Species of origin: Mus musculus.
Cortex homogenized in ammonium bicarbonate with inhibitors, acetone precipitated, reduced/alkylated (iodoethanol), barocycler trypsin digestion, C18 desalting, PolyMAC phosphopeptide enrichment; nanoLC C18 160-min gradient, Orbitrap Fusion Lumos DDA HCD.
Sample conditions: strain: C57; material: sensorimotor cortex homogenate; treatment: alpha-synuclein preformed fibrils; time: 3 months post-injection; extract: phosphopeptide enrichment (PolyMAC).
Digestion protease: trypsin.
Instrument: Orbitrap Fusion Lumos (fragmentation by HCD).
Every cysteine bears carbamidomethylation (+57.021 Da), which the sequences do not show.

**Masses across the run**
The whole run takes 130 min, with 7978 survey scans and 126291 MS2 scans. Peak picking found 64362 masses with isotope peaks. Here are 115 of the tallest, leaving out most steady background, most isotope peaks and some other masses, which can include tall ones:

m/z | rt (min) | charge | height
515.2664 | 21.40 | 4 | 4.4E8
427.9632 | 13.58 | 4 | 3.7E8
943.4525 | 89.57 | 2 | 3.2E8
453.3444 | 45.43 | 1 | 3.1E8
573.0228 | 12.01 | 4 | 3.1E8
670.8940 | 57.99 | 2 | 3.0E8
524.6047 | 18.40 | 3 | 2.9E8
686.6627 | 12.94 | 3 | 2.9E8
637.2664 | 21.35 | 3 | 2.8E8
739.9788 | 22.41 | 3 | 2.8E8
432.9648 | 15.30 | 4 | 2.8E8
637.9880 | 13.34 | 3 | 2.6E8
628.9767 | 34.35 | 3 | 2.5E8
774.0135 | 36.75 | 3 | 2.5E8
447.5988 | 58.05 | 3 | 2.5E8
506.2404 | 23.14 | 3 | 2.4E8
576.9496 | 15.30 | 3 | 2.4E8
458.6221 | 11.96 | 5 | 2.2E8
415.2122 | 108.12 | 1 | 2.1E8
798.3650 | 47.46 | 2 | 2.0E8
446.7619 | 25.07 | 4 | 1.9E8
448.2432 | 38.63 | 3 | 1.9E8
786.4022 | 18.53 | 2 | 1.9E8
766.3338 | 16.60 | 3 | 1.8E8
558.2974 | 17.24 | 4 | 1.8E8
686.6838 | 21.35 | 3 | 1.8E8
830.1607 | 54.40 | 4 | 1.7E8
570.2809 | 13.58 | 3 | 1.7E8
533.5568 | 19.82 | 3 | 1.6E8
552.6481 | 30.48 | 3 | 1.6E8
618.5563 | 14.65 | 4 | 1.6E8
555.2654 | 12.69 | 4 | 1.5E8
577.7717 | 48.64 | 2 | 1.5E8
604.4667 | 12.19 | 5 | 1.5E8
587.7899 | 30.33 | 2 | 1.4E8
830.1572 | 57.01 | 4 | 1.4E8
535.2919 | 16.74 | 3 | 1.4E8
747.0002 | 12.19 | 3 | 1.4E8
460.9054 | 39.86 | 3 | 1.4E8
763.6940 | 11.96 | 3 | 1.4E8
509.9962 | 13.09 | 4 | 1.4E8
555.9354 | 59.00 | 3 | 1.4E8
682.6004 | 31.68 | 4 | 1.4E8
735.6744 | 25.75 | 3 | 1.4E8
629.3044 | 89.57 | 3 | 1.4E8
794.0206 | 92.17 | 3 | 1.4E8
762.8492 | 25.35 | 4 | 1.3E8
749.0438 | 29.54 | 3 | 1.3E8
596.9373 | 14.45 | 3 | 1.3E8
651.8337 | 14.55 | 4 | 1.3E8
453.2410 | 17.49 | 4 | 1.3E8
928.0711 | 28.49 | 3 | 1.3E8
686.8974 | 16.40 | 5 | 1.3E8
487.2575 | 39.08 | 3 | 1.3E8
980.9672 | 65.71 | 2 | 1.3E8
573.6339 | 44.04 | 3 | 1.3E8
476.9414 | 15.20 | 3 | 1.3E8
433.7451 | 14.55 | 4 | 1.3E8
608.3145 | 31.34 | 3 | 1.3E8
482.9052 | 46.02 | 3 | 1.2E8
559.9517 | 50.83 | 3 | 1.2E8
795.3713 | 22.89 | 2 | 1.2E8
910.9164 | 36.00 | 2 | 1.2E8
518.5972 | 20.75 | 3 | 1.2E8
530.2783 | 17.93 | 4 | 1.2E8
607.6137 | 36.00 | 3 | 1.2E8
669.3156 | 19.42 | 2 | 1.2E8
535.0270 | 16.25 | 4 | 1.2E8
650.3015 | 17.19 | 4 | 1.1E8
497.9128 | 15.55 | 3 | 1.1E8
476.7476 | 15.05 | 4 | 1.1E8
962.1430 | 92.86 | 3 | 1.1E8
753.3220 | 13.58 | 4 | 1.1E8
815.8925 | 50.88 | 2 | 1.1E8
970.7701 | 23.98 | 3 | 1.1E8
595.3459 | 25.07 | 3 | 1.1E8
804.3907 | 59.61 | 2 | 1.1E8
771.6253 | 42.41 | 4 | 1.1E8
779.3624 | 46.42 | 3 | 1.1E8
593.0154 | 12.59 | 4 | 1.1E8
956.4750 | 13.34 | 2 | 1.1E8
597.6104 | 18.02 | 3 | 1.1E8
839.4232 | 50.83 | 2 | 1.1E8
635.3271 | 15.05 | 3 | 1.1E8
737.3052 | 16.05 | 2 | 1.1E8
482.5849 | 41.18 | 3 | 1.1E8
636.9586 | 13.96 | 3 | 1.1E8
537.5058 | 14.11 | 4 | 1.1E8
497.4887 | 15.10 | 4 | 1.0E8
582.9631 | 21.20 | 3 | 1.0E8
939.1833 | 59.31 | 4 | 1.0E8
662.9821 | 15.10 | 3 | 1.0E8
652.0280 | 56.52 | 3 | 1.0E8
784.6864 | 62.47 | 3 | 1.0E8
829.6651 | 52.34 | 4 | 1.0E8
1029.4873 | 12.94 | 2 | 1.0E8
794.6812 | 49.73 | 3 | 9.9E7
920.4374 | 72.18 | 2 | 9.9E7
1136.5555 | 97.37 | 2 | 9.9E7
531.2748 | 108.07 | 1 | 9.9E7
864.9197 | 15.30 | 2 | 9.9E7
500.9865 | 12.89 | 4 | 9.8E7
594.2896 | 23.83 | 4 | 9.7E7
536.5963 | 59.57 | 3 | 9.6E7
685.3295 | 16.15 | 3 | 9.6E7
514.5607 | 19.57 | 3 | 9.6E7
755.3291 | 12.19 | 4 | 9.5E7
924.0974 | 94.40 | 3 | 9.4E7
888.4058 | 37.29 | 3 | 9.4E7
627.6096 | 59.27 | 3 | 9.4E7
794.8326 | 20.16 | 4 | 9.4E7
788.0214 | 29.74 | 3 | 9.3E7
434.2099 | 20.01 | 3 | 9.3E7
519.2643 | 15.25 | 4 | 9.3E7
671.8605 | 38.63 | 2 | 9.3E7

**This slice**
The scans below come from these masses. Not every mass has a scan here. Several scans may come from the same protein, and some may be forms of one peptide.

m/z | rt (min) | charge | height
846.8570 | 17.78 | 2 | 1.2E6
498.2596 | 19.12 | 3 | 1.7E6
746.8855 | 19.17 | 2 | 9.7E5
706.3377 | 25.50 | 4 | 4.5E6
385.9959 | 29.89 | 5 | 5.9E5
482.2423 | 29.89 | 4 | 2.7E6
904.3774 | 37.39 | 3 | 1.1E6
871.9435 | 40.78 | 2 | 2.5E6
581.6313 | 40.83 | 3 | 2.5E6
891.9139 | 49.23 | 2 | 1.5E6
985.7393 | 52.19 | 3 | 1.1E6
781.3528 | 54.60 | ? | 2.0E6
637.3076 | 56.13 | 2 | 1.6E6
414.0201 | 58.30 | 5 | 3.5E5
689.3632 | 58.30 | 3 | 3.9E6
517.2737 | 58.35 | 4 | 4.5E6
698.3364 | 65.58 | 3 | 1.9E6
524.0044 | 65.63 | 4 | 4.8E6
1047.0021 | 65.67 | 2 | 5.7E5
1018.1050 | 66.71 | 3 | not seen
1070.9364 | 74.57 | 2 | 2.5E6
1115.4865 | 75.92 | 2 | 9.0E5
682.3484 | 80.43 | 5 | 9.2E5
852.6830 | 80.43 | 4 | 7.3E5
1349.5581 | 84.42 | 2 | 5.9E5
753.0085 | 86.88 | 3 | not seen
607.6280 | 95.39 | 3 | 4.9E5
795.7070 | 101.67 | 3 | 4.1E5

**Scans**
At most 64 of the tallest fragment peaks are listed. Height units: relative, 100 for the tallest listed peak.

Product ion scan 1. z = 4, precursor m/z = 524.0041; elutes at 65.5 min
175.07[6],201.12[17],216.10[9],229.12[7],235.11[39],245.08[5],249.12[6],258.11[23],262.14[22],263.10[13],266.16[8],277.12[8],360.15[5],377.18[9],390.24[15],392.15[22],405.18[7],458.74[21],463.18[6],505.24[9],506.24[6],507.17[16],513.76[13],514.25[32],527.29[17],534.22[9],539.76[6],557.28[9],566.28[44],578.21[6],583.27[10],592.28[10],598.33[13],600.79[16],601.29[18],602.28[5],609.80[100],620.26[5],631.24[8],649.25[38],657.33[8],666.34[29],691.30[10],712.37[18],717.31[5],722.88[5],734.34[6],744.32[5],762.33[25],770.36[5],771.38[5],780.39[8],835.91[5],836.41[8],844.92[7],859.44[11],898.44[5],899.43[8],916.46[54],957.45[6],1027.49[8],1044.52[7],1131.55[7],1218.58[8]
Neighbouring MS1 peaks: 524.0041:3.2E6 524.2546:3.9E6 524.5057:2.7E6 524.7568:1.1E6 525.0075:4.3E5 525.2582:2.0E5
Match: AADFEDLLSSQGFNAHKDK
Probability correct: 99%
Source protein: Auxilin (Dnajc6, Q80TZ3)
Interpreted peaks:
y2: 262.14
y3: 390.24
y4: 527.29
y5: 598.33
y6: 712.37
y7: 859.44
y8: 916.46
y8++: 458.74
y9: 1044.52
y10: 1131.55
y10++: 566.28
y11: 1218.58
y11++: 609.80
y12++: 666.34
y13++: 722.88
y14++: 780.39
y15++: 844.92
y18++++: 506.24
b3: 258.11
b4: 405.18
b5: 534.22
b6: 649.25
b7: 762.33
y8-NH3: 899.43
y9-NH3: 1027.49
y9-H2O++: 513.76
y9-NH3++: 514.25
y10-H2O++: 557.28
y11-H2O++: 600.79
y11-NH3++: 601.29
y12-H2O++: 657.33
y15-H2O++: 835.91
b6-H2O: 631.24
b7-H2O: 744.32
a4: 377.18
a7: 734.34
internal-SS: 175.07
internal-LS: 201.12
internal-SQ: 216.10
internal-DL: 229.12
internal-DF-CO: 235.11
internal-ED: 245.08
internal-FE-CO: 249.12
internal-DF: 263.10
internal-HK: 266.16
internal-FE: 277.12
internal-SSQG: 360.15
internal-DFE: 392.15
internal-ADFE: 463.18
internal-DFED: 507.17
y15-H2O++ isotope: 836.41

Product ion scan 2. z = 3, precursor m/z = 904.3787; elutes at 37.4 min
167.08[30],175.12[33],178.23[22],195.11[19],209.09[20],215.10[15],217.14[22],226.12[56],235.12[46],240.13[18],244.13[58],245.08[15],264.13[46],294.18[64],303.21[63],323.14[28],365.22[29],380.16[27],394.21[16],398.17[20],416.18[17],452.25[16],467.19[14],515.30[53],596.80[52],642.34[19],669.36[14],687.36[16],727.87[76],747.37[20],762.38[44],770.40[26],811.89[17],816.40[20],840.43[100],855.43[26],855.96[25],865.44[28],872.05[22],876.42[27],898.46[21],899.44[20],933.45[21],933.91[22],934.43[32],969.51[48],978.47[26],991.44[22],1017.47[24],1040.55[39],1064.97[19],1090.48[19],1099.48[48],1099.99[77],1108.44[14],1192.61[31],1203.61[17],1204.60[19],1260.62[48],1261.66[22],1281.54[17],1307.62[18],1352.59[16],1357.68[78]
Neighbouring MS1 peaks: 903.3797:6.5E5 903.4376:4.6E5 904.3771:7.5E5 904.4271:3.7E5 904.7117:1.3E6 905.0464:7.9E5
Match: GDDKS[+79.9663]FDDEESVDGNRPSSAASAFK
Probability correct: 99%
Source protein: a variant or close relative of CLIP-associating protein 2 (Clasp2, Q8BRT1)
Interpreted peaks:
y2: 294.18
y3: 365.22
y4: 452.25
y9: 865.44
y12: 1192.61
y12++: 596.80
y13: 1307.62
y15++: 747.37
y16++: 811.89
y17++: 876.42
y18++: 933.91
y19++: 991.44
y20++: 1064.97
b4: 416.18
y21-H3PO4++: 1099.48
b4-H2O: 398.17
y21-H3PO4++ isotope: 1099.99

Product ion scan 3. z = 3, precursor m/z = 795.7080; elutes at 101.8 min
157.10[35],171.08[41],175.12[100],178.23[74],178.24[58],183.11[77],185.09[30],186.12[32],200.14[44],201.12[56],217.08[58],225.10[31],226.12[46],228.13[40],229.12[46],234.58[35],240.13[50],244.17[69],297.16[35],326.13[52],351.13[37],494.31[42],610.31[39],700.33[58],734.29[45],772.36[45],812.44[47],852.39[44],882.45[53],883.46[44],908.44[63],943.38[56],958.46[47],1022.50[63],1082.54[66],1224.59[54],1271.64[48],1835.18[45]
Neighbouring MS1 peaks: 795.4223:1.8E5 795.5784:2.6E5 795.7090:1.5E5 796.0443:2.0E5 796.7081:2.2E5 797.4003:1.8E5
Match: not identified

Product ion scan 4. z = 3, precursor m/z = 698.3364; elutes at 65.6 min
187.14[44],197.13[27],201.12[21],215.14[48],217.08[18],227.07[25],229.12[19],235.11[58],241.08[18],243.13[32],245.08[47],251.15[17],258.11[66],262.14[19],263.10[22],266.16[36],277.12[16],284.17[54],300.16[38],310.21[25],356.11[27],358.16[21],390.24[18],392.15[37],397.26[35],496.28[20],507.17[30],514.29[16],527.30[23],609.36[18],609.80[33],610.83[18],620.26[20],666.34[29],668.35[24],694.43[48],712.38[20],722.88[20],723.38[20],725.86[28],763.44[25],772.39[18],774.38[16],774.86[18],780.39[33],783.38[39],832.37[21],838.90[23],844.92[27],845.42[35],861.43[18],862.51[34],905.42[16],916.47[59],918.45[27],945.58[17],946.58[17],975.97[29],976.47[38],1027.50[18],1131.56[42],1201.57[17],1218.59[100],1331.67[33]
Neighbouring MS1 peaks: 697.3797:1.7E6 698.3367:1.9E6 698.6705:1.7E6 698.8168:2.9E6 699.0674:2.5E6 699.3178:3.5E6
Same neutral mass as scan 1, at another charge and at about the same time. Recurring here: scan 1's y8, y10, y11, y11++, y12++, y13++, y14++ and y15++.
Match: AADFEDLLSSQGFNAHKDK
Probability correct: 99%
Source protein: Auxilin (Dnajc6, Q80TZ3)
Interpreted peaks:
y2: 262.14
y3: 390.24
y4: 527.30
y6: 712.38
y8: 916.47
y10: 1131.56
y11: 1218.59
y11++: 609.80
y12: 1331.67
y12++: 666.34
y13++: 722.88
y14++: 780.39
y15++: 844.92
y16++: 918.45
y17++: 975.97
b3: 258.11
y9-NH3: 1027.50
y11-NH3: 1201.57
internal-EDL: 358.16
internal-DFE: 392.15
internal-DFED: 507.17
y13++ isotope: 723.38
y15++ isotope: 845.42
y17++ isotope: 976.47

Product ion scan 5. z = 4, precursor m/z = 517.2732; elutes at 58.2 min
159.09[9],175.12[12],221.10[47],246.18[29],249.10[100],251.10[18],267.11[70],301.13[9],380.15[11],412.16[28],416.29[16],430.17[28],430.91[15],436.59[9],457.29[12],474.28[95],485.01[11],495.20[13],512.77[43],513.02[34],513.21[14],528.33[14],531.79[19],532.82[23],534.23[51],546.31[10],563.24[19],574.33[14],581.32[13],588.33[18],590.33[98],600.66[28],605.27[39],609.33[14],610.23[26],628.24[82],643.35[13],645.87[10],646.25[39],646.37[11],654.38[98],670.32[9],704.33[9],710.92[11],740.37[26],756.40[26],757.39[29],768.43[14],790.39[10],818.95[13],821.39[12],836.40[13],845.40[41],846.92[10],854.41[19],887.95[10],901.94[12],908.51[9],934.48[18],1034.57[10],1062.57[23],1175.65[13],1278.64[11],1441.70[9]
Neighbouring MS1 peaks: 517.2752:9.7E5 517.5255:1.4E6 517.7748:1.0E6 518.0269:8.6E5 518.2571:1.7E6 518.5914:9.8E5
Match: EHYTDLKDRPFFTGLVK
Probability correct: 99%
Source protein: Nucleoside diphosphate kinase (Nme1nme2, E9PZF0)
Interpreted peaks:
y2: 246.18
y4: 416.29
y9++: 532.82
y10++: 590.33
y11++: 654.38
y11+++: 436.59
y12++: 710.92
y12+++: 474.28
y13++: 768.43
y14++: 818.95
y14+++: 546.31
y15+++: 600.66
y16++++: 485.01
b2: 267.11
b3: 430.17
b5: 646.25
b14++: 854.41
y10-H2O++: 581.32
y11-NH3++: 645.87
b2-H2O: 249.10
b3-H2O: 412.16
b4-H2O: 513.21
b5-H2O: 628.24
b14-H2O++: 845.40
b15-H2O++: 901.94
parent-H2O++++: 512.77
parent-NH3++++: 513.02
internal-HY: 301.13
internal-YTD: 380.15
y11-NH3++ isotope: 646.37

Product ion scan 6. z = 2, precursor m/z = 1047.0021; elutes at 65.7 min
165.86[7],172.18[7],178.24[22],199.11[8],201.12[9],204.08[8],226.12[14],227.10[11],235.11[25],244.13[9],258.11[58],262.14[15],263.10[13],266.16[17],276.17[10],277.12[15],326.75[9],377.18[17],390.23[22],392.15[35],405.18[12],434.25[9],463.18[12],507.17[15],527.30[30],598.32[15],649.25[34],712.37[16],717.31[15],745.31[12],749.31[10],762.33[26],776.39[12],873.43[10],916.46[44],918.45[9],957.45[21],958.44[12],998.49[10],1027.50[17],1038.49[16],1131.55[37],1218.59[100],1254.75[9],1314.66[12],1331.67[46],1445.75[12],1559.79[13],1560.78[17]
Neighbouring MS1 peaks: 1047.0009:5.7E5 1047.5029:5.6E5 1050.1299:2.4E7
The same neutral mass as scan 4, in a different charge state and at about the same time. The peaks in common include scan 4's y3, y4, y6, y8, y10, y11, y12 and y16++.
Match: AADFEDLLSSQGFNAHKDK
Probability correct: 99%
Source protein: Auxilin (Dnajc6, Q80TZ3)
Interpreted peaks:
y2: 262.14
y3: 390.23
y4: 527.30
y5: 598.32
y6: 712.37
y8: 916.46
y10: 1131.55
y11: 1218.59
y12: 1331.67
y14: 1559.79
y16++: 918.45
b3: 258.11
b4: 405.18
b6: 649.25
b7: 762.33
y2-H2O: 244.13
y9-NH3: 1027.50
y12-NH3: 1314.66
a4: 377.18
parent-NH3++: 1038.49
internal-LS: 201.12
internal-DF-CO: 235.11
internal-DF: 263.10
internal-HK: 266.16
internal-FE: 277.12
internal-DFE: 392.15
internal-ADFE: 463.18
internal-DFED: 507.17

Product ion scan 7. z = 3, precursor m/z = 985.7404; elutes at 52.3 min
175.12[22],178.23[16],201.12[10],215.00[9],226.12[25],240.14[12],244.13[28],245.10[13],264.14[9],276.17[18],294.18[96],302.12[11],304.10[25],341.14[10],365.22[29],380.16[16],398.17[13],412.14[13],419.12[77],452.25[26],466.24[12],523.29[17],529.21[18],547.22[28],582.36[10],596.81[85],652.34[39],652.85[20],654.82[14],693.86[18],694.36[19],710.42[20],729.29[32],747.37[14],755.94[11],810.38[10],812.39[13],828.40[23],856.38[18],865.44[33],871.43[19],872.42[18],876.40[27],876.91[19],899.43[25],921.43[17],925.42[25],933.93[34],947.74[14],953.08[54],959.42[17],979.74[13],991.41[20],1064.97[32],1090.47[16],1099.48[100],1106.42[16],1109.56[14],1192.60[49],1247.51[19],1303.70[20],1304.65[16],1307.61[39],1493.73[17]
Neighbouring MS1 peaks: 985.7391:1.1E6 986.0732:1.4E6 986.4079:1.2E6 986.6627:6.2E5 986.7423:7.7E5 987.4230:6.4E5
Against scan 2, the neutral mass is about 244.09 Da heavier. Recurring here: that scan's y3, y4, y9, y12, y12++, y15++, y18++ and y20++.
Match: [+42.0106]-AMGDDKS[+79.9663]FDDEESVDGNRPSSAASAFK
Probability correct: 99%
Source protein: a variant or close relative of CLIP-associating protein 2 (Clasp2, Q8BRT1)
Interpreted peaks:
y2: 294.18
y3: 365.22
y4: 452.25
y5: 523.29
y9: 865.44
y12: 1192.60
y12++: 596.81
y15: 1493.73
y15++: 747.37
y18++: 933.93
y20++: 1064.97
b2: 245.10
b3: 302.12
y2-H2O: 276.17
y18-NH3++: 925.42
y21-H3PO4++: 1099.48
b7-H3PO4: 729.29
b10-H3PO4: 1106.42
parent-H3PO4+++: 953.08
parent-H2O+++: 979.74
internal-DK: 244.13
internal-MGD: 304.10
internal-MGDD: 419.12

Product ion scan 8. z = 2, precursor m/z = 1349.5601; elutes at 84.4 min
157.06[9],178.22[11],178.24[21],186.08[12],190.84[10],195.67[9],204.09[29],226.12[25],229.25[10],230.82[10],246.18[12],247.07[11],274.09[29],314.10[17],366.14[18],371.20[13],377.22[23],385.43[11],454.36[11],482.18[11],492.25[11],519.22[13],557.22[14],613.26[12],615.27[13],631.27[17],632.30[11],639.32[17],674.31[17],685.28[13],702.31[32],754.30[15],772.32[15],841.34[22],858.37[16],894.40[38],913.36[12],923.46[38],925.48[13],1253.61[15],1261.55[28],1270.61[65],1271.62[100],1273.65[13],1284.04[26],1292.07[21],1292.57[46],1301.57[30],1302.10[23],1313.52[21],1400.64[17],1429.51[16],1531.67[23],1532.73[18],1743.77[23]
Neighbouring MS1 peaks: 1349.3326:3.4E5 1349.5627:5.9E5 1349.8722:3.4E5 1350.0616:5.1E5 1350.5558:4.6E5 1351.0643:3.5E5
Match: DSENKGASS[+79.9663]PDMEPSYGGGLFDMVK
Probability correct: 65%
Competing matches: DSENKGAS[+79.9663]SPDMEPSYGGGLFDMVK (20%)
Too few site-determining ions to place the modification firmly.
Source protein: Auxilin (Dnajc6, Q80TZ3)
Interpreted peaks for the leading candidate:
y2: 246.18
y3: 377.22
y4: 492.25
y5: 639.32
y9: 923.46
y12: 1270.61
b6: 631.27
b7: 702.31
y12-NH3: 1253.61
b3-H2O: 314.10
b5-NH3: 557.22
b6-H2O: 613.26
b7-NH3: 685.28
b8-NH3: 772.32
b9-H3PO4: 858.37
a7: 674.31
internal-NKGA: 371.20
internal-PSYGGG: 519.22
y12 isotope: 1271.62

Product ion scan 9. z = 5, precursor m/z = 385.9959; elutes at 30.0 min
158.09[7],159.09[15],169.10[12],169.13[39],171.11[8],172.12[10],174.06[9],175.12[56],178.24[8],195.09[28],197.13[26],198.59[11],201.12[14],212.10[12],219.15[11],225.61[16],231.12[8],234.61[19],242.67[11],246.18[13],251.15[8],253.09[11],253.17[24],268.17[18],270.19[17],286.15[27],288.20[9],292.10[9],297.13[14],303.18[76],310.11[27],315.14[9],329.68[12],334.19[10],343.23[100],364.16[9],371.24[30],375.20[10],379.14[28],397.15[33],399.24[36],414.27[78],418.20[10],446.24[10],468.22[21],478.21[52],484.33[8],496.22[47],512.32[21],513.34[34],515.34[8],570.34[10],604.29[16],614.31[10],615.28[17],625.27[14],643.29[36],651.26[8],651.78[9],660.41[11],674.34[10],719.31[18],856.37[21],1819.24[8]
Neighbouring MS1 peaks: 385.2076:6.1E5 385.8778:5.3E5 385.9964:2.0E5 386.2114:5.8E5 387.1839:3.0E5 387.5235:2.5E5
Match: IREILSDDKHDWDQR
Probability correct: 99%
Source protein: CLIP-associating protein 2 (Clasp2, Q8BRT1)
Interpreted peaks:
y1: 175.12
y2: 303.18
y3: 418.20
y4: 604.29
y5: 719.31
y6: 856.37
b2: 270.19
b3: 399.24
b4: 512.32
y1-NH3: 158.09
y2-NH3: 286.15
b2-NH3: 253.17
a3: 371.24
a4: 484.33
internal-DDKH: 496.22
immonium W: 159.09

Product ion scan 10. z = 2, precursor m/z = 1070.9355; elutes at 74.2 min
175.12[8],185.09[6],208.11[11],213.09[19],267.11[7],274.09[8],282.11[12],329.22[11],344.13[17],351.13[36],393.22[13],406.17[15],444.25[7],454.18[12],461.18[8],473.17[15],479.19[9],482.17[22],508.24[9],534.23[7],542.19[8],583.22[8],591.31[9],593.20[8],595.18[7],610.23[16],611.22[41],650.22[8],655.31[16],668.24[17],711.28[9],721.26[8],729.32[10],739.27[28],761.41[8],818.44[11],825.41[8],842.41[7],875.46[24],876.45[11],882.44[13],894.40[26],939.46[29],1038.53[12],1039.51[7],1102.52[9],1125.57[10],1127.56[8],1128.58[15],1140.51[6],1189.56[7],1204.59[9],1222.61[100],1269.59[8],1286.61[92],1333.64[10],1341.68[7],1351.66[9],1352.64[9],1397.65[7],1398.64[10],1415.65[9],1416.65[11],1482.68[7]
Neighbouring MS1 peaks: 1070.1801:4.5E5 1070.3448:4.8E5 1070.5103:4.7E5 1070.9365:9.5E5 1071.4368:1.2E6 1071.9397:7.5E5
Match: GASS[+79.9663]PDMEPSYGGGLFDM[+15.9949]VK
Probability correct: 85%
Competing matches: GAS[+79.9663]SPDMEPSYGGGLFDM[+15.9949]VK (15%)
Too few site-determining ions to place the modification firmly.
Source protein: Auxilin (Dnajc6, Q80TZ3)
Interpreted peaks for the leading candidate:
y3: 393.22
y4: 508.24
y5: 655.31
y7: 825.41
y8: 882.44
y9: 939.46
y10: 1102.52
y11: 1189.56
y12: 1286.61
y13: 1415.65
b6: 595.18
y3-CH4SO: 329.22
y4-CH4SO: 444.25
y5-CH4SO: 591.31
y8-CH4SO: 818.44
y9-CH4SO: 875.46
y10-CH4SO: 1038.53
y12-CH4SO: 1222.61
y12-NH3: 1269.59
y13-CH4SO: 1351.66
y13-H2O: 1397.65
y13-NH3: 1398.64
internal-PDM: 344.13
internal-PDME: 473.17
y13 isotope: 1416.65

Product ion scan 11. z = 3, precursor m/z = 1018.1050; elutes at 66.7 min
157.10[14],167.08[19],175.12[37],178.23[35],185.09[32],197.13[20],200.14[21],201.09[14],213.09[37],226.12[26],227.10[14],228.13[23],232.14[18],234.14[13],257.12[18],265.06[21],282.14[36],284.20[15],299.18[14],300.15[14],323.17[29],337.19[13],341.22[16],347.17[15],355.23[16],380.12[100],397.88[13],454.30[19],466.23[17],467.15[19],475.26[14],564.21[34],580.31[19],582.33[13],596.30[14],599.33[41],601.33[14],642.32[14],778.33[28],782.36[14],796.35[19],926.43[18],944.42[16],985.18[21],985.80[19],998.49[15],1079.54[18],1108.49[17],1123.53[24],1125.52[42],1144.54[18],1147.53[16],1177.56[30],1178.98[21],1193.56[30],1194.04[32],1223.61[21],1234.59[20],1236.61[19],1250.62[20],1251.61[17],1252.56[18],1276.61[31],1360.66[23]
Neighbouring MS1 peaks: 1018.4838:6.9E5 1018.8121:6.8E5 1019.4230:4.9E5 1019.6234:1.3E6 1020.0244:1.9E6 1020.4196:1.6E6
Match: LGAGALNPGSYASLEDTS[+79.9663]DKMDGTASDDGR isolated at M+1
Probability correct: 25%
Competing matches: LGAGALNPGSYASLEDT[+79.9663]SDKMDGTASDDGR isolated at M+1 (10%); LGAGALNPGSYAS[+79.9663]LEDTSDKMDGTASDDGR isolated at M+1 (10%); LGAGALNPGS[+79.9663]YASLEDTSDKMDGTASDDGR isolated at M+1 (5%); something else (50%)
Too few site-determining ions to place the modification firmly.
Source protein: CLIP-associating protein 2 (Clasp2, Q8BRT1), if the peptide is right
Interpreted peaks for the leading candidate:
y1: 175.12
y2: 232.14
y3: 347.17
y8: 778.33
b4: 299.18
y23-H3PO4++: 1178.98
b7-NH3: 580.31

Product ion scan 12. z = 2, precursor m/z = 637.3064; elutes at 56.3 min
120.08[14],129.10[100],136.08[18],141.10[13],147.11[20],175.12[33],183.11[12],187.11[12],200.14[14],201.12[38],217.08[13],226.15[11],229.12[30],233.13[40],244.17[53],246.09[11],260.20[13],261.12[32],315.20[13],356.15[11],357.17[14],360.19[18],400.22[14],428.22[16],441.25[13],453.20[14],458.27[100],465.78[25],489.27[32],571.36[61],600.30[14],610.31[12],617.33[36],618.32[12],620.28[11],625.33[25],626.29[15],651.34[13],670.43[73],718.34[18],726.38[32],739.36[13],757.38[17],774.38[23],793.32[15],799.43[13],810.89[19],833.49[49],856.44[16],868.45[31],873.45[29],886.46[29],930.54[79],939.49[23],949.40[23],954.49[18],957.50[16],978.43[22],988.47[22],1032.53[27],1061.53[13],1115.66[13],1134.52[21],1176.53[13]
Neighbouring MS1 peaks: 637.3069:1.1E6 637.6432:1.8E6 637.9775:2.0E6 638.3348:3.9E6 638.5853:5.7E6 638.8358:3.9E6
Match: GDLDFTYVTSR
Probability correct: 90%
Source protein: Auxilin (Dnajc6, Q80TZ3)
Interpreted peaks:
y1: 175.12
y5: 625.33
y6: 726.38
y7: 873.45
y8: 988.47
immonium F: 120.08
immonium Y: 136.08

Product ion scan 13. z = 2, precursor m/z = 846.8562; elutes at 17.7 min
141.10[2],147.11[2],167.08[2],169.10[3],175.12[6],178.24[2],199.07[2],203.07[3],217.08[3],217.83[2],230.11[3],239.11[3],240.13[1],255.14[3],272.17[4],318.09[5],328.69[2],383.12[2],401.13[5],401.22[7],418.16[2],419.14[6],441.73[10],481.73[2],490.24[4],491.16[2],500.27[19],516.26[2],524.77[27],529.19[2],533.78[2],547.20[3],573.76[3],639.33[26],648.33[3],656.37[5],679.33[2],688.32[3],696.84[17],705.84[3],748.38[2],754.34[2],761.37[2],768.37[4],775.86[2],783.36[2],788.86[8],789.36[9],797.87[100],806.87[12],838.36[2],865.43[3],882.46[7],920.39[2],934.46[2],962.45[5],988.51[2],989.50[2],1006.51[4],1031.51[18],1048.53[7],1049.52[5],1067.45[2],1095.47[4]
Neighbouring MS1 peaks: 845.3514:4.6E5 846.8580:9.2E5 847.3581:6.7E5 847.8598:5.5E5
Match: SDDTQPS[+79.9663]PERPMPR
Probability correct: 99%
Source protein: RIMS-binding protein 2 (Rimbp2, A0A571BDA2)
Interpreted peaks:
y1: 175.12
y2: 272.17
y4: 500.27
y5: 656.37
y7: 882.46
y7++: 441.73
y9++: 573.76
y11++: 688.32
b2: 203.07
b3: 318.09
b4: 419.14
b5: 547.20
y2-NH3: 255.14
y7-NH3: 865.43
y9-H3PO4: 1048.53
y9-H3PO4++: 524.77
y11-H3PO4++: 639.33
y12-H3PO4++: 696.84
y13-H3PO4++: 754.34
b4-H2O: 401.13
b5-H2O: 529.19
b10-H3PO4: 1095.47
parent-H3PO4++: 797.87
internal-DT-H2O: 199.07
internal-DT: 217.08
internal-TQ: 230.11

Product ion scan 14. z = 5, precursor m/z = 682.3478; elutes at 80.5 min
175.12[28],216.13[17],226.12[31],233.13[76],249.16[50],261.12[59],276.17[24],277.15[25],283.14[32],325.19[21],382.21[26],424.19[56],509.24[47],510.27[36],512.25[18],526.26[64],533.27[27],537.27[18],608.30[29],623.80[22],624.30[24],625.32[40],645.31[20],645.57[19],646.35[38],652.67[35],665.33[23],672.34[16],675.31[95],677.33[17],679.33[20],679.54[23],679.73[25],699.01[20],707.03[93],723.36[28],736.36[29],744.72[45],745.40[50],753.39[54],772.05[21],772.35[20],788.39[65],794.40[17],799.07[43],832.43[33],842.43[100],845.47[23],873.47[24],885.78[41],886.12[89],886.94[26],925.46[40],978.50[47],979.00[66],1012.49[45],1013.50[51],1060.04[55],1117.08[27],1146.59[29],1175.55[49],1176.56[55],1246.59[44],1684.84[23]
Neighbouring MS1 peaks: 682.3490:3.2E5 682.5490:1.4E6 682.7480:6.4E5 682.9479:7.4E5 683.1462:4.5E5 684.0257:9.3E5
Match: DKPANVQPYYLYGSKPLNIAYSHIYSSYR
Probability correct: 99%
Source protein: Cytoplasmic FMR1-interacting protein 2 (Cyfip2, Q5SQX6)
Interpreted peaks:
y1: 175.12
y4: 512.25
y5: 675.31
y6: 788.39
y7: 925.46
y8: 1012.49
y9: 1175.55
y10: 1246.59
y10++: 623.80
y14++: 842.43
y17++: 978.50
y17+++: 652.67
y18++: 1060.04
y18+++: 707.03
y19+++: 744.72
y20+++: 799.07
y22+++: 885.78
b5: 526.26
b7: 753.39
b9: 1013.50
b20++: 1117.08
b2-H2O: 226.12
b5-NH3: 509.24
b6-NH3: 608.30
b7-NH3: 736.36
b8-H2O: 832.43
a2: 216.13
internal-PY-CO: 233.13
internal-YL-CO: 249.16
internal-PY: 261.12
internal-YL: 277.15
internal-PAN: 283.14
internal-VQP: 325.19
internal-PANV: 382.21
internal-PYY: 424.19
internal-PANVQ: 510.27
internal-PYYL: 537.27
y10++ isotope: 624.30
y22+++ isotope: 886.12
y17++ isotope: 979.00
y9 isotope: 1176.56

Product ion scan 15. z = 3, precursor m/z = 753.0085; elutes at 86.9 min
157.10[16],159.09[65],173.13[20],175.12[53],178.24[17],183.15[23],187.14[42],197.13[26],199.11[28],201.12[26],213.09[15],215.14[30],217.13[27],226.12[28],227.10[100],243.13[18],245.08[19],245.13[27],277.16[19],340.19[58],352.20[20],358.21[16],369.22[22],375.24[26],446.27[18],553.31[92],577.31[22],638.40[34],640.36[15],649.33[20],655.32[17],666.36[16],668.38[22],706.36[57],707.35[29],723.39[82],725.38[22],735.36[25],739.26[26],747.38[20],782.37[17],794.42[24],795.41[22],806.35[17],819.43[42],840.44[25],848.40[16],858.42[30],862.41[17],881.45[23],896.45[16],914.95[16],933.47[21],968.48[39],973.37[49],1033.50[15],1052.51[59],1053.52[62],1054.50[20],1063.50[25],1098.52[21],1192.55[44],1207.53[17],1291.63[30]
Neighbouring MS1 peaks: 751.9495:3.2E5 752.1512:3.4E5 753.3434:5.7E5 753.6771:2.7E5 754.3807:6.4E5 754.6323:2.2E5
Match: TSSPAIQNS[+79.9663]VEDELEMATVR
Probability correct: 50%
Competing matches: TSS[+79.9663]PAIQNSVEDELEMATVR (25%); TS[+79.9663]SPAIQNSVEDELEMATVR (10%); T[+79.9663]SSPAIQNSVEDELEMATVR (5%)
Too few site-determining ions to place the modification firmly.
Source protein: Kv channel-interacting protein 4 (Kcnip4, Q6PHZ8)
Interpreted peaks for the leading candidate:
y1: 175.12
y3: 375.24
y4: 446.27
y5: 577.31
y6: 706.36
y7: 819.43
y9: 1063.50
y10: 1192.55
y11: 1291.63
y3-NH3: 358.21
y15-H3PO4++: 858.42
b8-NH3: 782.37

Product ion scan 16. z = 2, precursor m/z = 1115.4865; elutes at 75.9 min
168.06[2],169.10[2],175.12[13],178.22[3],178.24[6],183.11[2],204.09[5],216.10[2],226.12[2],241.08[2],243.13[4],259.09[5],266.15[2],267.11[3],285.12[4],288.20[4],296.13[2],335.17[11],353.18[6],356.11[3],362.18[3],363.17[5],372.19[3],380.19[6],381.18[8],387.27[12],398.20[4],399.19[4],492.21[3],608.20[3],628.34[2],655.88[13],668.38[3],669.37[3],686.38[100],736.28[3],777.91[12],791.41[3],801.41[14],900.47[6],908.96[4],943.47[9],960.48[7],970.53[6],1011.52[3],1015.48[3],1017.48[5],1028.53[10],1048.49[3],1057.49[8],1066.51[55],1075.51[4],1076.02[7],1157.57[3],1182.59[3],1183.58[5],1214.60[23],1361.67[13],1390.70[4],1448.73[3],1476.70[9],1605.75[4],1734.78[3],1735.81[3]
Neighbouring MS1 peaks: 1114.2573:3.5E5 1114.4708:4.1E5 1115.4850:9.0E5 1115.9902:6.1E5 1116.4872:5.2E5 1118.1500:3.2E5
Match: QSS[+79.9663]IEEDFGEQVDPSDVIR
Probability correct: 95%
Competing matches: QS[+79.9663]SIEEDFGEQVDPSDVIR (5%)
Too few site-determining ions to place the modification firmly.
Source protein: RIMS-binding protein 2 (Rimbp2, A0A571BDA2)
Interpreted peaks for the leading candidate:
y1: 175.12
y2: 288.20
y3: 387.27
y6: 686.38
y7: 801.41
y8: 900.47
y9: 1028.53
y10: 1157.57
y11: 1214.60
y12: 1361.67
y13: 1476.70
y14: 1605.75
y15: 1734.78
b2: 216.10
y6-NH3: 669.37
y9-NH3: 1011.52
b3-H3PO4: 285.12
b4-H3PO4: 398.20
b5-NH3: 608.20
internal-EE-H2O: 241.08
internal-IE: 243.13
internal-EE: 259.09

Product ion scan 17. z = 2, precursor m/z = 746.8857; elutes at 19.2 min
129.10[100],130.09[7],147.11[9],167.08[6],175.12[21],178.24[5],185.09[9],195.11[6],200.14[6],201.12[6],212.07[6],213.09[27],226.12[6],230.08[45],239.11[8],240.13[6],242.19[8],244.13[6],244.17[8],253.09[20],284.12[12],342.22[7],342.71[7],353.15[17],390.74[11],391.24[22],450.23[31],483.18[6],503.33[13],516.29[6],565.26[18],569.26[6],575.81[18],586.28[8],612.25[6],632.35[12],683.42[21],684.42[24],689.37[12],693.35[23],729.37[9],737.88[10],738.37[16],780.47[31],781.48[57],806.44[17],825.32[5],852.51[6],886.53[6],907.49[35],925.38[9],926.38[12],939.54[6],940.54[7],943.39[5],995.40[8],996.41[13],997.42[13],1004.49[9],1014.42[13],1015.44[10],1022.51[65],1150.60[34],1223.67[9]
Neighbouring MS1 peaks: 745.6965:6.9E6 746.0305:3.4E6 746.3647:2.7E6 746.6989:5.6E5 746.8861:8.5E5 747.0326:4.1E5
Match: DNLKDTLKDTSSR
Probability correct: 99%
Source protein: Auxilin (Dnajc6, Q80TZ3)
Interpreted peaks:
y1: 175.12
y4: 450.23
y5: 565.26
y6: 693.35
y7: 806.44
y8: 907.49
y9: 1022.51
y10: 1150.60
y10++: 575.81
y11++: 632.35
y12++: 689.37
b2: 230.08
b5: 586.28
y9-H2O: 1004.49
b2-H2O: 212.07
b5-NH3: 569.26
parent-H2O++: 737.88
parent-NH3++: 738.37

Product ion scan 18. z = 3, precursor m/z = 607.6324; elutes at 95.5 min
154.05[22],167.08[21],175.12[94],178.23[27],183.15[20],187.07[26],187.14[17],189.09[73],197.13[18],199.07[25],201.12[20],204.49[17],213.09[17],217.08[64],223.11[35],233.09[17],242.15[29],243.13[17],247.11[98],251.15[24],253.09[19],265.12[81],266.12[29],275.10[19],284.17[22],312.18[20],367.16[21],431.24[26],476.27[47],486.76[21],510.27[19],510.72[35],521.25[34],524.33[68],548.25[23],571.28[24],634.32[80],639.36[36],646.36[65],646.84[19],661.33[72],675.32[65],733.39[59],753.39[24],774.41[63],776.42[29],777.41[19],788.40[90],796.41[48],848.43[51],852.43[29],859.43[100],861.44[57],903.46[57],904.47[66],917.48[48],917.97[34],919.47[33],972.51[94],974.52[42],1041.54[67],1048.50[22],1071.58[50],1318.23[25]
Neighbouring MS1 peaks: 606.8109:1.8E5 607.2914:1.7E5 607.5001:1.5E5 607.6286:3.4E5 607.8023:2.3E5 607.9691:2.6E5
Match: SS[+79.9663]LDGPIVLAIEDFHK
Probability correct: 45%
Competing matches: S[+79.9663]SLDGPIVLAIEDFHK (45%)
Too few site-determining ions to place the modification firmly.
Source protein: Cytoplasmic FMR1-interacting protein 2 (Cyfip2, Q5SQX6)
Interpreted peaks for the leading candidate:
y2: 284.17
y3: 431.24
y5: 675.32
y6: 788.40
y7: 859.43
y8: 972.51
y8++: 486.76
y9: 1071.58

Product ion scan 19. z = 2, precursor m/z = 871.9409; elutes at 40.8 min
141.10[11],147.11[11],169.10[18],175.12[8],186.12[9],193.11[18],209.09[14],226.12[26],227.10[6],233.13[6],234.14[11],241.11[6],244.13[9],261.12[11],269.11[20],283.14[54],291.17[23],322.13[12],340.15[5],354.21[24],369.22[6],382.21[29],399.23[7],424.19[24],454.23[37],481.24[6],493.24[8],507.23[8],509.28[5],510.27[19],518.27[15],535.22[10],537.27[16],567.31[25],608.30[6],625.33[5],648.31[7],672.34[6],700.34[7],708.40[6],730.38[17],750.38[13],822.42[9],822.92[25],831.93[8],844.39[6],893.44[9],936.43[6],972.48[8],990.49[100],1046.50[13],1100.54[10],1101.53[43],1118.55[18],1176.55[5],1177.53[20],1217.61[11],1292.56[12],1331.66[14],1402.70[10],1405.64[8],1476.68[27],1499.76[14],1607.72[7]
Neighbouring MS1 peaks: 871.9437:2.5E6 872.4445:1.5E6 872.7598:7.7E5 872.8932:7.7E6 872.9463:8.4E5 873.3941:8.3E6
Match: DKPANVQPYYLYGSK
Probability correct: 99%
Source protein: Cytoplasmic FMR1-interacting protein 2 (Cyfip2, Q5SQX6)
Interpreted peaks:
y1: 147.11
y2: 234.14
y3: 291.17
y4: 454.23
y5: 567.31
y6: 730.38
y7: 893.44
y8: 990.49
y9: 1118.55
y10: 1217.61
y11: 1331.66
y12: 1402.70
y13: 1499.76
y13++: 750.38
b2: 244.13
b6: 625.33
y8-H2O: 972.48
y9-H2O: 1100.54
y9-NH3: 1101.53
b2-H2O: 226.12
b2-NH3: 227.10
b6-NH3: 608.30
internal-PA-CO: 141.10
internal-PA: 169.10
internal-PY-CO: 233.13
internal-PY: 261.12
internal-PAN: 283.14
internal-PANV: 382.21
internal-PYY: 424.19
internal-PANVQ: 510.27
internal-PYYL: 537.27
internal-PYYLY: 700.34
Looks chimeric with: HMALDMGNEIDTQNR, 2+, precursor 872.89. Ions: y1 175.12, b2 269.11, b3 340.15, y4 518.27, y10 1177.53, y11 1292.56, y12 1405.64, y13 1476.68, y14 1607.72

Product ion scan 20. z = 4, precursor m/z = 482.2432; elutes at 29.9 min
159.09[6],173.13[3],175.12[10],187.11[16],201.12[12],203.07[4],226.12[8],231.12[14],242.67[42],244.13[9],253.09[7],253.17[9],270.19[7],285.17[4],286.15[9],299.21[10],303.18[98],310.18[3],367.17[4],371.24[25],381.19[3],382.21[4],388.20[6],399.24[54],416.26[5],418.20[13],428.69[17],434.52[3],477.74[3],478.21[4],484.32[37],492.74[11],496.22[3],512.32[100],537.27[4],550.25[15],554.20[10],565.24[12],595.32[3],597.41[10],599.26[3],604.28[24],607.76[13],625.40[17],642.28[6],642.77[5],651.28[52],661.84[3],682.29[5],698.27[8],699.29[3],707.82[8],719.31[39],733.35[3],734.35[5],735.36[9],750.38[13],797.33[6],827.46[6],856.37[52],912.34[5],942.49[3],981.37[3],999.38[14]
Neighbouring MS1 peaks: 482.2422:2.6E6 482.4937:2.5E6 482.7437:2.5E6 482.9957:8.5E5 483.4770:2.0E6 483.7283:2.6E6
Same neutral mass as scan 9, at another charge and at about the same time. The peaks in common include scan 9's b3, b4, y1, y2, y3, y4, y5 and y6.
Match: IREILSDDKHDWDQR
Probability correct: 99%
Source protein: CLIP-associating protein 2 (Clasp2, Q8BRT1)
Interpreted peaks:
y1: 175.12
y2: 303.18
y3: 418.20
y4: 604.28
y5: 719.31
y6: 856.37
y6++: 428.69
y7++: 492.74
y8++: 550.25
y8+++: 367.17
y9++: 607.76
y10++: 651.28
y10+++: 434.52
y11++: 707.82
b2: 270.19
b3: 399.24
b4: 512.32
b5: 625.40
b7: 827.46
b8: 942.49
b11++: 661.84
y2-H2O: 285.17
y2-NH3: 286.15
y9-NH3++: 599.26
y10-NH3++: 642.77
b2-NH3: 253.17
b3-NH3: 382.21
b10-H2O++: 595.32
a3: 371.24
a4: 484.32
a5: 597.41
parent-H2O++++: 477.74
internal-LS-CO: 173.13
internal-LS: 201.12
internal-SD: 203.07
internal-DK: 244.13
internal-HD: 253.09
internal-DKH: 381.19
internal-DDKH: 496.22
internal-HDWD: 554.20
immonium W: 159.09

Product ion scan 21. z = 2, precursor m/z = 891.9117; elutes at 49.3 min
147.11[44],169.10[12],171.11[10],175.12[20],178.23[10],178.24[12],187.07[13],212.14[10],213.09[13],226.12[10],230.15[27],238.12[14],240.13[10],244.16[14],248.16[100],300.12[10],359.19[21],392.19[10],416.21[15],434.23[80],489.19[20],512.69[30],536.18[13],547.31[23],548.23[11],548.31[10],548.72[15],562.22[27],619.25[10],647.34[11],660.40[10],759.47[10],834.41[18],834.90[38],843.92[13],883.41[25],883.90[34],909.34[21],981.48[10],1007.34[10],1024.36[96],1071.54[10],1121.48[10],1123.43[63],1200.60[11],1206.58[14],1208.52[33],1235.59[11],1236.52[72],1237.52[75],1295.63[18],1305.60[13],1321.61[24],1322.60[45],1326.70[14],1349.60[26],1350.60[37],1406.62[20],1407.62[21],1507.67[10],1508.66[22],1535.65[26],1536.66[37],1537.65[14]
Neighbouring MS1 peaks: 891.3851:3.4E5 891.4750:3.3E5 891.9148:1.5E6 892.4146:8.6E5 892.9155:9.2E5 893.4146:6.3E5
Match: N[+0.9840]GCRPYCDVLIGETK
Probability correct: 98%
Source protein: Auxilin (Dnajc6, Q80TZ3)
Interpreted peaks:
y1: 147.11
y2: 248.16
y4: 434.23
y5: 547.31
y6: 660.40
y7: 759.47
y14++: 834.41
b4: 489.19
b7: 909.34
b8: 1024.36
b8++: 512.69
b9: 1123.43
b9++: 562.22
b10: 1236.52
b11: 1349.60
b12: 1406.62
b13: 1535.65
y2-H2O: 230.15
y3-H2O: 359.19
y4-H2O: 416.21
b8-NH3: 1007.34
a10: 1208.52
a11: 1321.61
a13: 1507.67
internal-IG: 171.11
internal-GE: 187.07
internal-PYCD: 536.18
b10 isotope: 1237.52
b11 isotope: 1350.60
b12 isotope: 1407.62
b13 isotope: 1536.66

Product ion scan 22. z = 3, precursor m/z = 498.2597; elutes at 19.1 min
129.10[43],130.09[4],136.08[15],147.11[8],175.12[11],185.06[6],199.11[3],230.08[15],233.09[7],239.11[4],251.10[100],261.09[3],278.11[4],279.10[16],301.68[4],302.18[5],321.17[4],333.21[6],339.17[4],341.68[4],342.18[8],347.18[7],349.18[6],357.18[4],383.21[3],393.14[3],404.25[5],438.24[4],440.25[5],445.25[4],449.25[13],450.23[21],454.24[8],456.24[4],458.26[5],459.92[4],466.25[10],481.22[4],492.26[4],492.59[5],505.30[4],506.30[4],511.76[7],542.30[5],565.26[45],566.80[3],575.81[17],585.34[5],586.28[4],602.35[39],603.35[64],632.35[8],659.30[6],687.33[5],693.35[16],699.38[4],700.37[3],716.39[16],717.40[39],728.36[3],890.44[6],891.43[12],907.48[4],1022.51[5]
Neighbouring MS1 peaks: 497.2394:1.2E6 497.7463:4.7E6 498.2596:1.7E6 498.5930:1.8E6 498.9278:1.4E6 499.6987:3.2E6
Same neutral mass as scan 17, at another charge and at about the same time. Recurring here: that scan's y1, y4, y5, y6, y8, y9, y10++ and y11++.
Match: DNLKDTLKDTSSR
Probability correct: 99%
Source protein: Auxilin (Dnajc6, Q80TZ3)
Interpreted peaks:
y1: 175.12
y3: 349.18
y4: 450.23
y5: 565.26
y6: 693.35
y6++: 347.18
y8: 907.48
y8++: 454.24
y9: 1022.51
y9++: 511.76
y10++: 575.81
y11++: 632.35
y12+++: 459.92
b2: 230.08
b5: 586.28
b6: 687.33
y10-H2O++: 566.80
b8-NH3++: 456.24
parent-H2O+++: 492.26
parent-NH3+++: 492.59
internal-LKDT: 458.26
Looks chimeric with: DYNPTASVK, 2+, precursor 497.75. Ions: y1 147.11, b2 279.10, y3 333.21, b3 393.14, y4 404.25, y5 505.30, y6 602.35, y7 716.39

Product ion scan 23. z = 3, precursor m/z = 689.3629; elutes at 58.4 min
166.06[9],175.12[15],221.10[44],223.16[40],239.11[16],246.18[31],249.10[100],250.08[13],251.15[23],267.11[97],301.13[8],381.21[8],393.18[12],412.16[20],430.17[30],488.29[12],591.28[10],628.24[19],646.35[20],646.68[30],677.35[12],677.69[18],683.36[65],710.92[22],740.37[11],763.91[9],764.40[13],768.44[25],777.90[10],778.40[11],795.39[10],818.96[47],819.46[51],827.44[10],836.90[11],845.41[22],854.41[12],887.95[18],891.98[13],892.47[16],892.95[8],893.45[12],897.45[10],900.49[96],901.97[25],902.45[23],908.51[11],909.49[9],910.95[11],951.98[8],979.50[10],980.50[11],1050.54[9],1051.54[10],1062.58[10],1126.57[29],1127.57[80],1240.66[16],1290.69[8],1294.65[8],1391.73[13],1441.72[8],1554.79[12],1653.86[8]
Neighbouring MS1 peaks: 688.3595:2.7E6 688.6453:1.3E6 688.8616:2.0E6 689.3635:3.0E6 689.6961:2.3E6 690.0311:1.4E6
Same neutral mass as scan 5, in a different charge state and at about the same time. Recurring here: scan 5's b2, b3, b14++, y2, y12++, y13++ and y14++.
Match: EHYTDLKDRPFFTGLVK
Probability correct: 90%
Source protein: Nucleoside diphosphate kinase (Nme1nme2, E9PZF0)
Interpreted peaks:
y2: 246.18
y12++: 710.92
y13++: 768.44
y14++: 818.96
y15++: 900.49
y16+++: 646.35
b2: 267.11
b3: 430.17
b14++: 854.41
b15++: 910.95
y15-NH3++: 891.98
b2-H2O: 249.10
b3-H2O: 412.16
b5-H2O: 628.24
b14-H2O++: 845.41
a2: 239.11
parent-H2O+++: 683.36
internal-HY: 301.13
y16+++ isotope: 646.68
y14++ isotope: 819.46

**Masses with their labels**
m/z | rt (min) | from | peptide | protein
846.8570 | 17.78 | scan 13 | SDDTQPS[+79.9663]PERPMPR | Rimbp2
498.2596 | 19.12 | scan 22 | DNLKDTLKDTSSR | Dnajc6
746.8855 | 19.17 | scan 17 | DNLKDTLKDTSSR | Dnajc6
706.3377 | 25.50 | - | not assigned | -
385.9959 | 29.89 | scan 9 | IREILSDDKHDWDQR | Clasp2
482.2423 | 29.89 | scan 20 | IREILSDDKHDWDQR | Clasp2
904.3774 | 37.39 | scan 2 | GDDKS[+79.9663]FDDEESVDGNRPSSAASAFK | a variant or close relative of Clasp2
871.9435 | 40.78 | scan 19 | DKPANVQPYYLYGSK | Cyfip2
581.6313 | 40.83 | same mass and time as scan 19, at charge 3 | DKPANVQPYYLYGSK | Cyfip2
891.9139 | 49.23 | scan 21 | N[+0.9840]GCRPYCDVLIGETK | Dnajc6
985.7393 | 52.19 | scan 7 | [+42.0106]-AMGDDKS[+79.9663]FDDEESVDGNRPSSAASAFK | a variant or close relative of Clasp2
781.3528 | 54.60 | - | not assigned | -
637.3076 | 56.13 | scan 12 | GDLDFTYVTSR | Dnajc6
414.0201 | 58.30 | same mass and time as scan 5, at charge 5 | EHYTDLKDRPFFTGLVK | Nme1nme2
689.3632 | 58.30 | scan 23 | EHYTDLKDRPFFTGLVK | Nme1nme2
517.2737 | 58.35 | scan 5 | EHYTDLKDRPFFTGLVK | Nme1nme2
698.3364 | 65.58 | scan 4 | AADFEDLLSSQGFNAHKDK | Dnajc6
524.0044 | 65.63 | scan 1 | AADFEDLLSSQGFNAHKDK | Dnajc6
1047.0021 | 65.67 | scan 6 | AADFEDLLSSQGFNAHKDK | Dnajc6
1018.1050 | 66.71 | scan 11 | LGAGALNPGSYASLEDTS[+79.9663]DKMDGTASDDGR isolated at M+1 (only a guess) | Clasp2, if the peptide is right
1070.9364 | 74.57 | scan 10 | GASS[+79.9663]PDMEPSYGGGLFDM[+15.9949]VK (site uncertain) | Dnajc6
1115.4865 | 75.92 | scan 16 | QSS[+79.9663]IEEDFGEQVDPSDVIR (site uncertain) | Rimbp2
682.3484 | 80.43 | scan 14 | DKPANVQPYYLYGSKPLNIAYSHIYSSYR | Cyfip2
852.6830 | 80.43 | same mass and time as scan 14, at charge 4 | DKPANVQPYYLYGSKPLNIAYSHIYSSYR | Cyfip2
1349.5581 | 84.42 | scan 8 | DSENKGASS[+79.9663]PDMEPSYGGGLFDMVK (site uncertain) | Dnajc6
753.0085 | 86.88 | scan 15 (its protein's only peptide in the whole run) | TSSPAIQNS[+79.9663]VEDELEMATVR (site uncertain) | Kcnip4 (rests on one peptide)
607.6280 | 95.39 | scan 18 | SS[+79.9663]LDGPIVLAIEDFHK (site uncertain) | Cyfip2
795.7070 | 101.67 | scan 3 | not assigned | -

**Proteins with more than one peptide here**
- Scans 1, 4, 6, 8, 10, 12, 17, 21 and 22: 6 peptides of Auxilin (Dnajc6, Q80TZ3). These scans cover residues 28-52, 64-76, 87-97, 274-288 and 804-822 of its 938 residues.
- Scans 2, 7, 9 and 20: 3 peptides of CLIP-associating protein 2 (Clasp2, Q8BRT1) or of its close relatives. Scan 11 may belong here too.
- Scans 13 and 16: 2 peptides of RIMS-binding protein 2 (Rimbp2, A0A571BDA2). These scans cover residues 946-978 of its 1291 residues.
- Scans 14, 18 and 19: 3 peptides of Cytoplasmic FMR1-interacting protein 2 (Cyfip2, Q5SQX6). These scans cover residues 581-596 and 877-905 of its 1253 residues.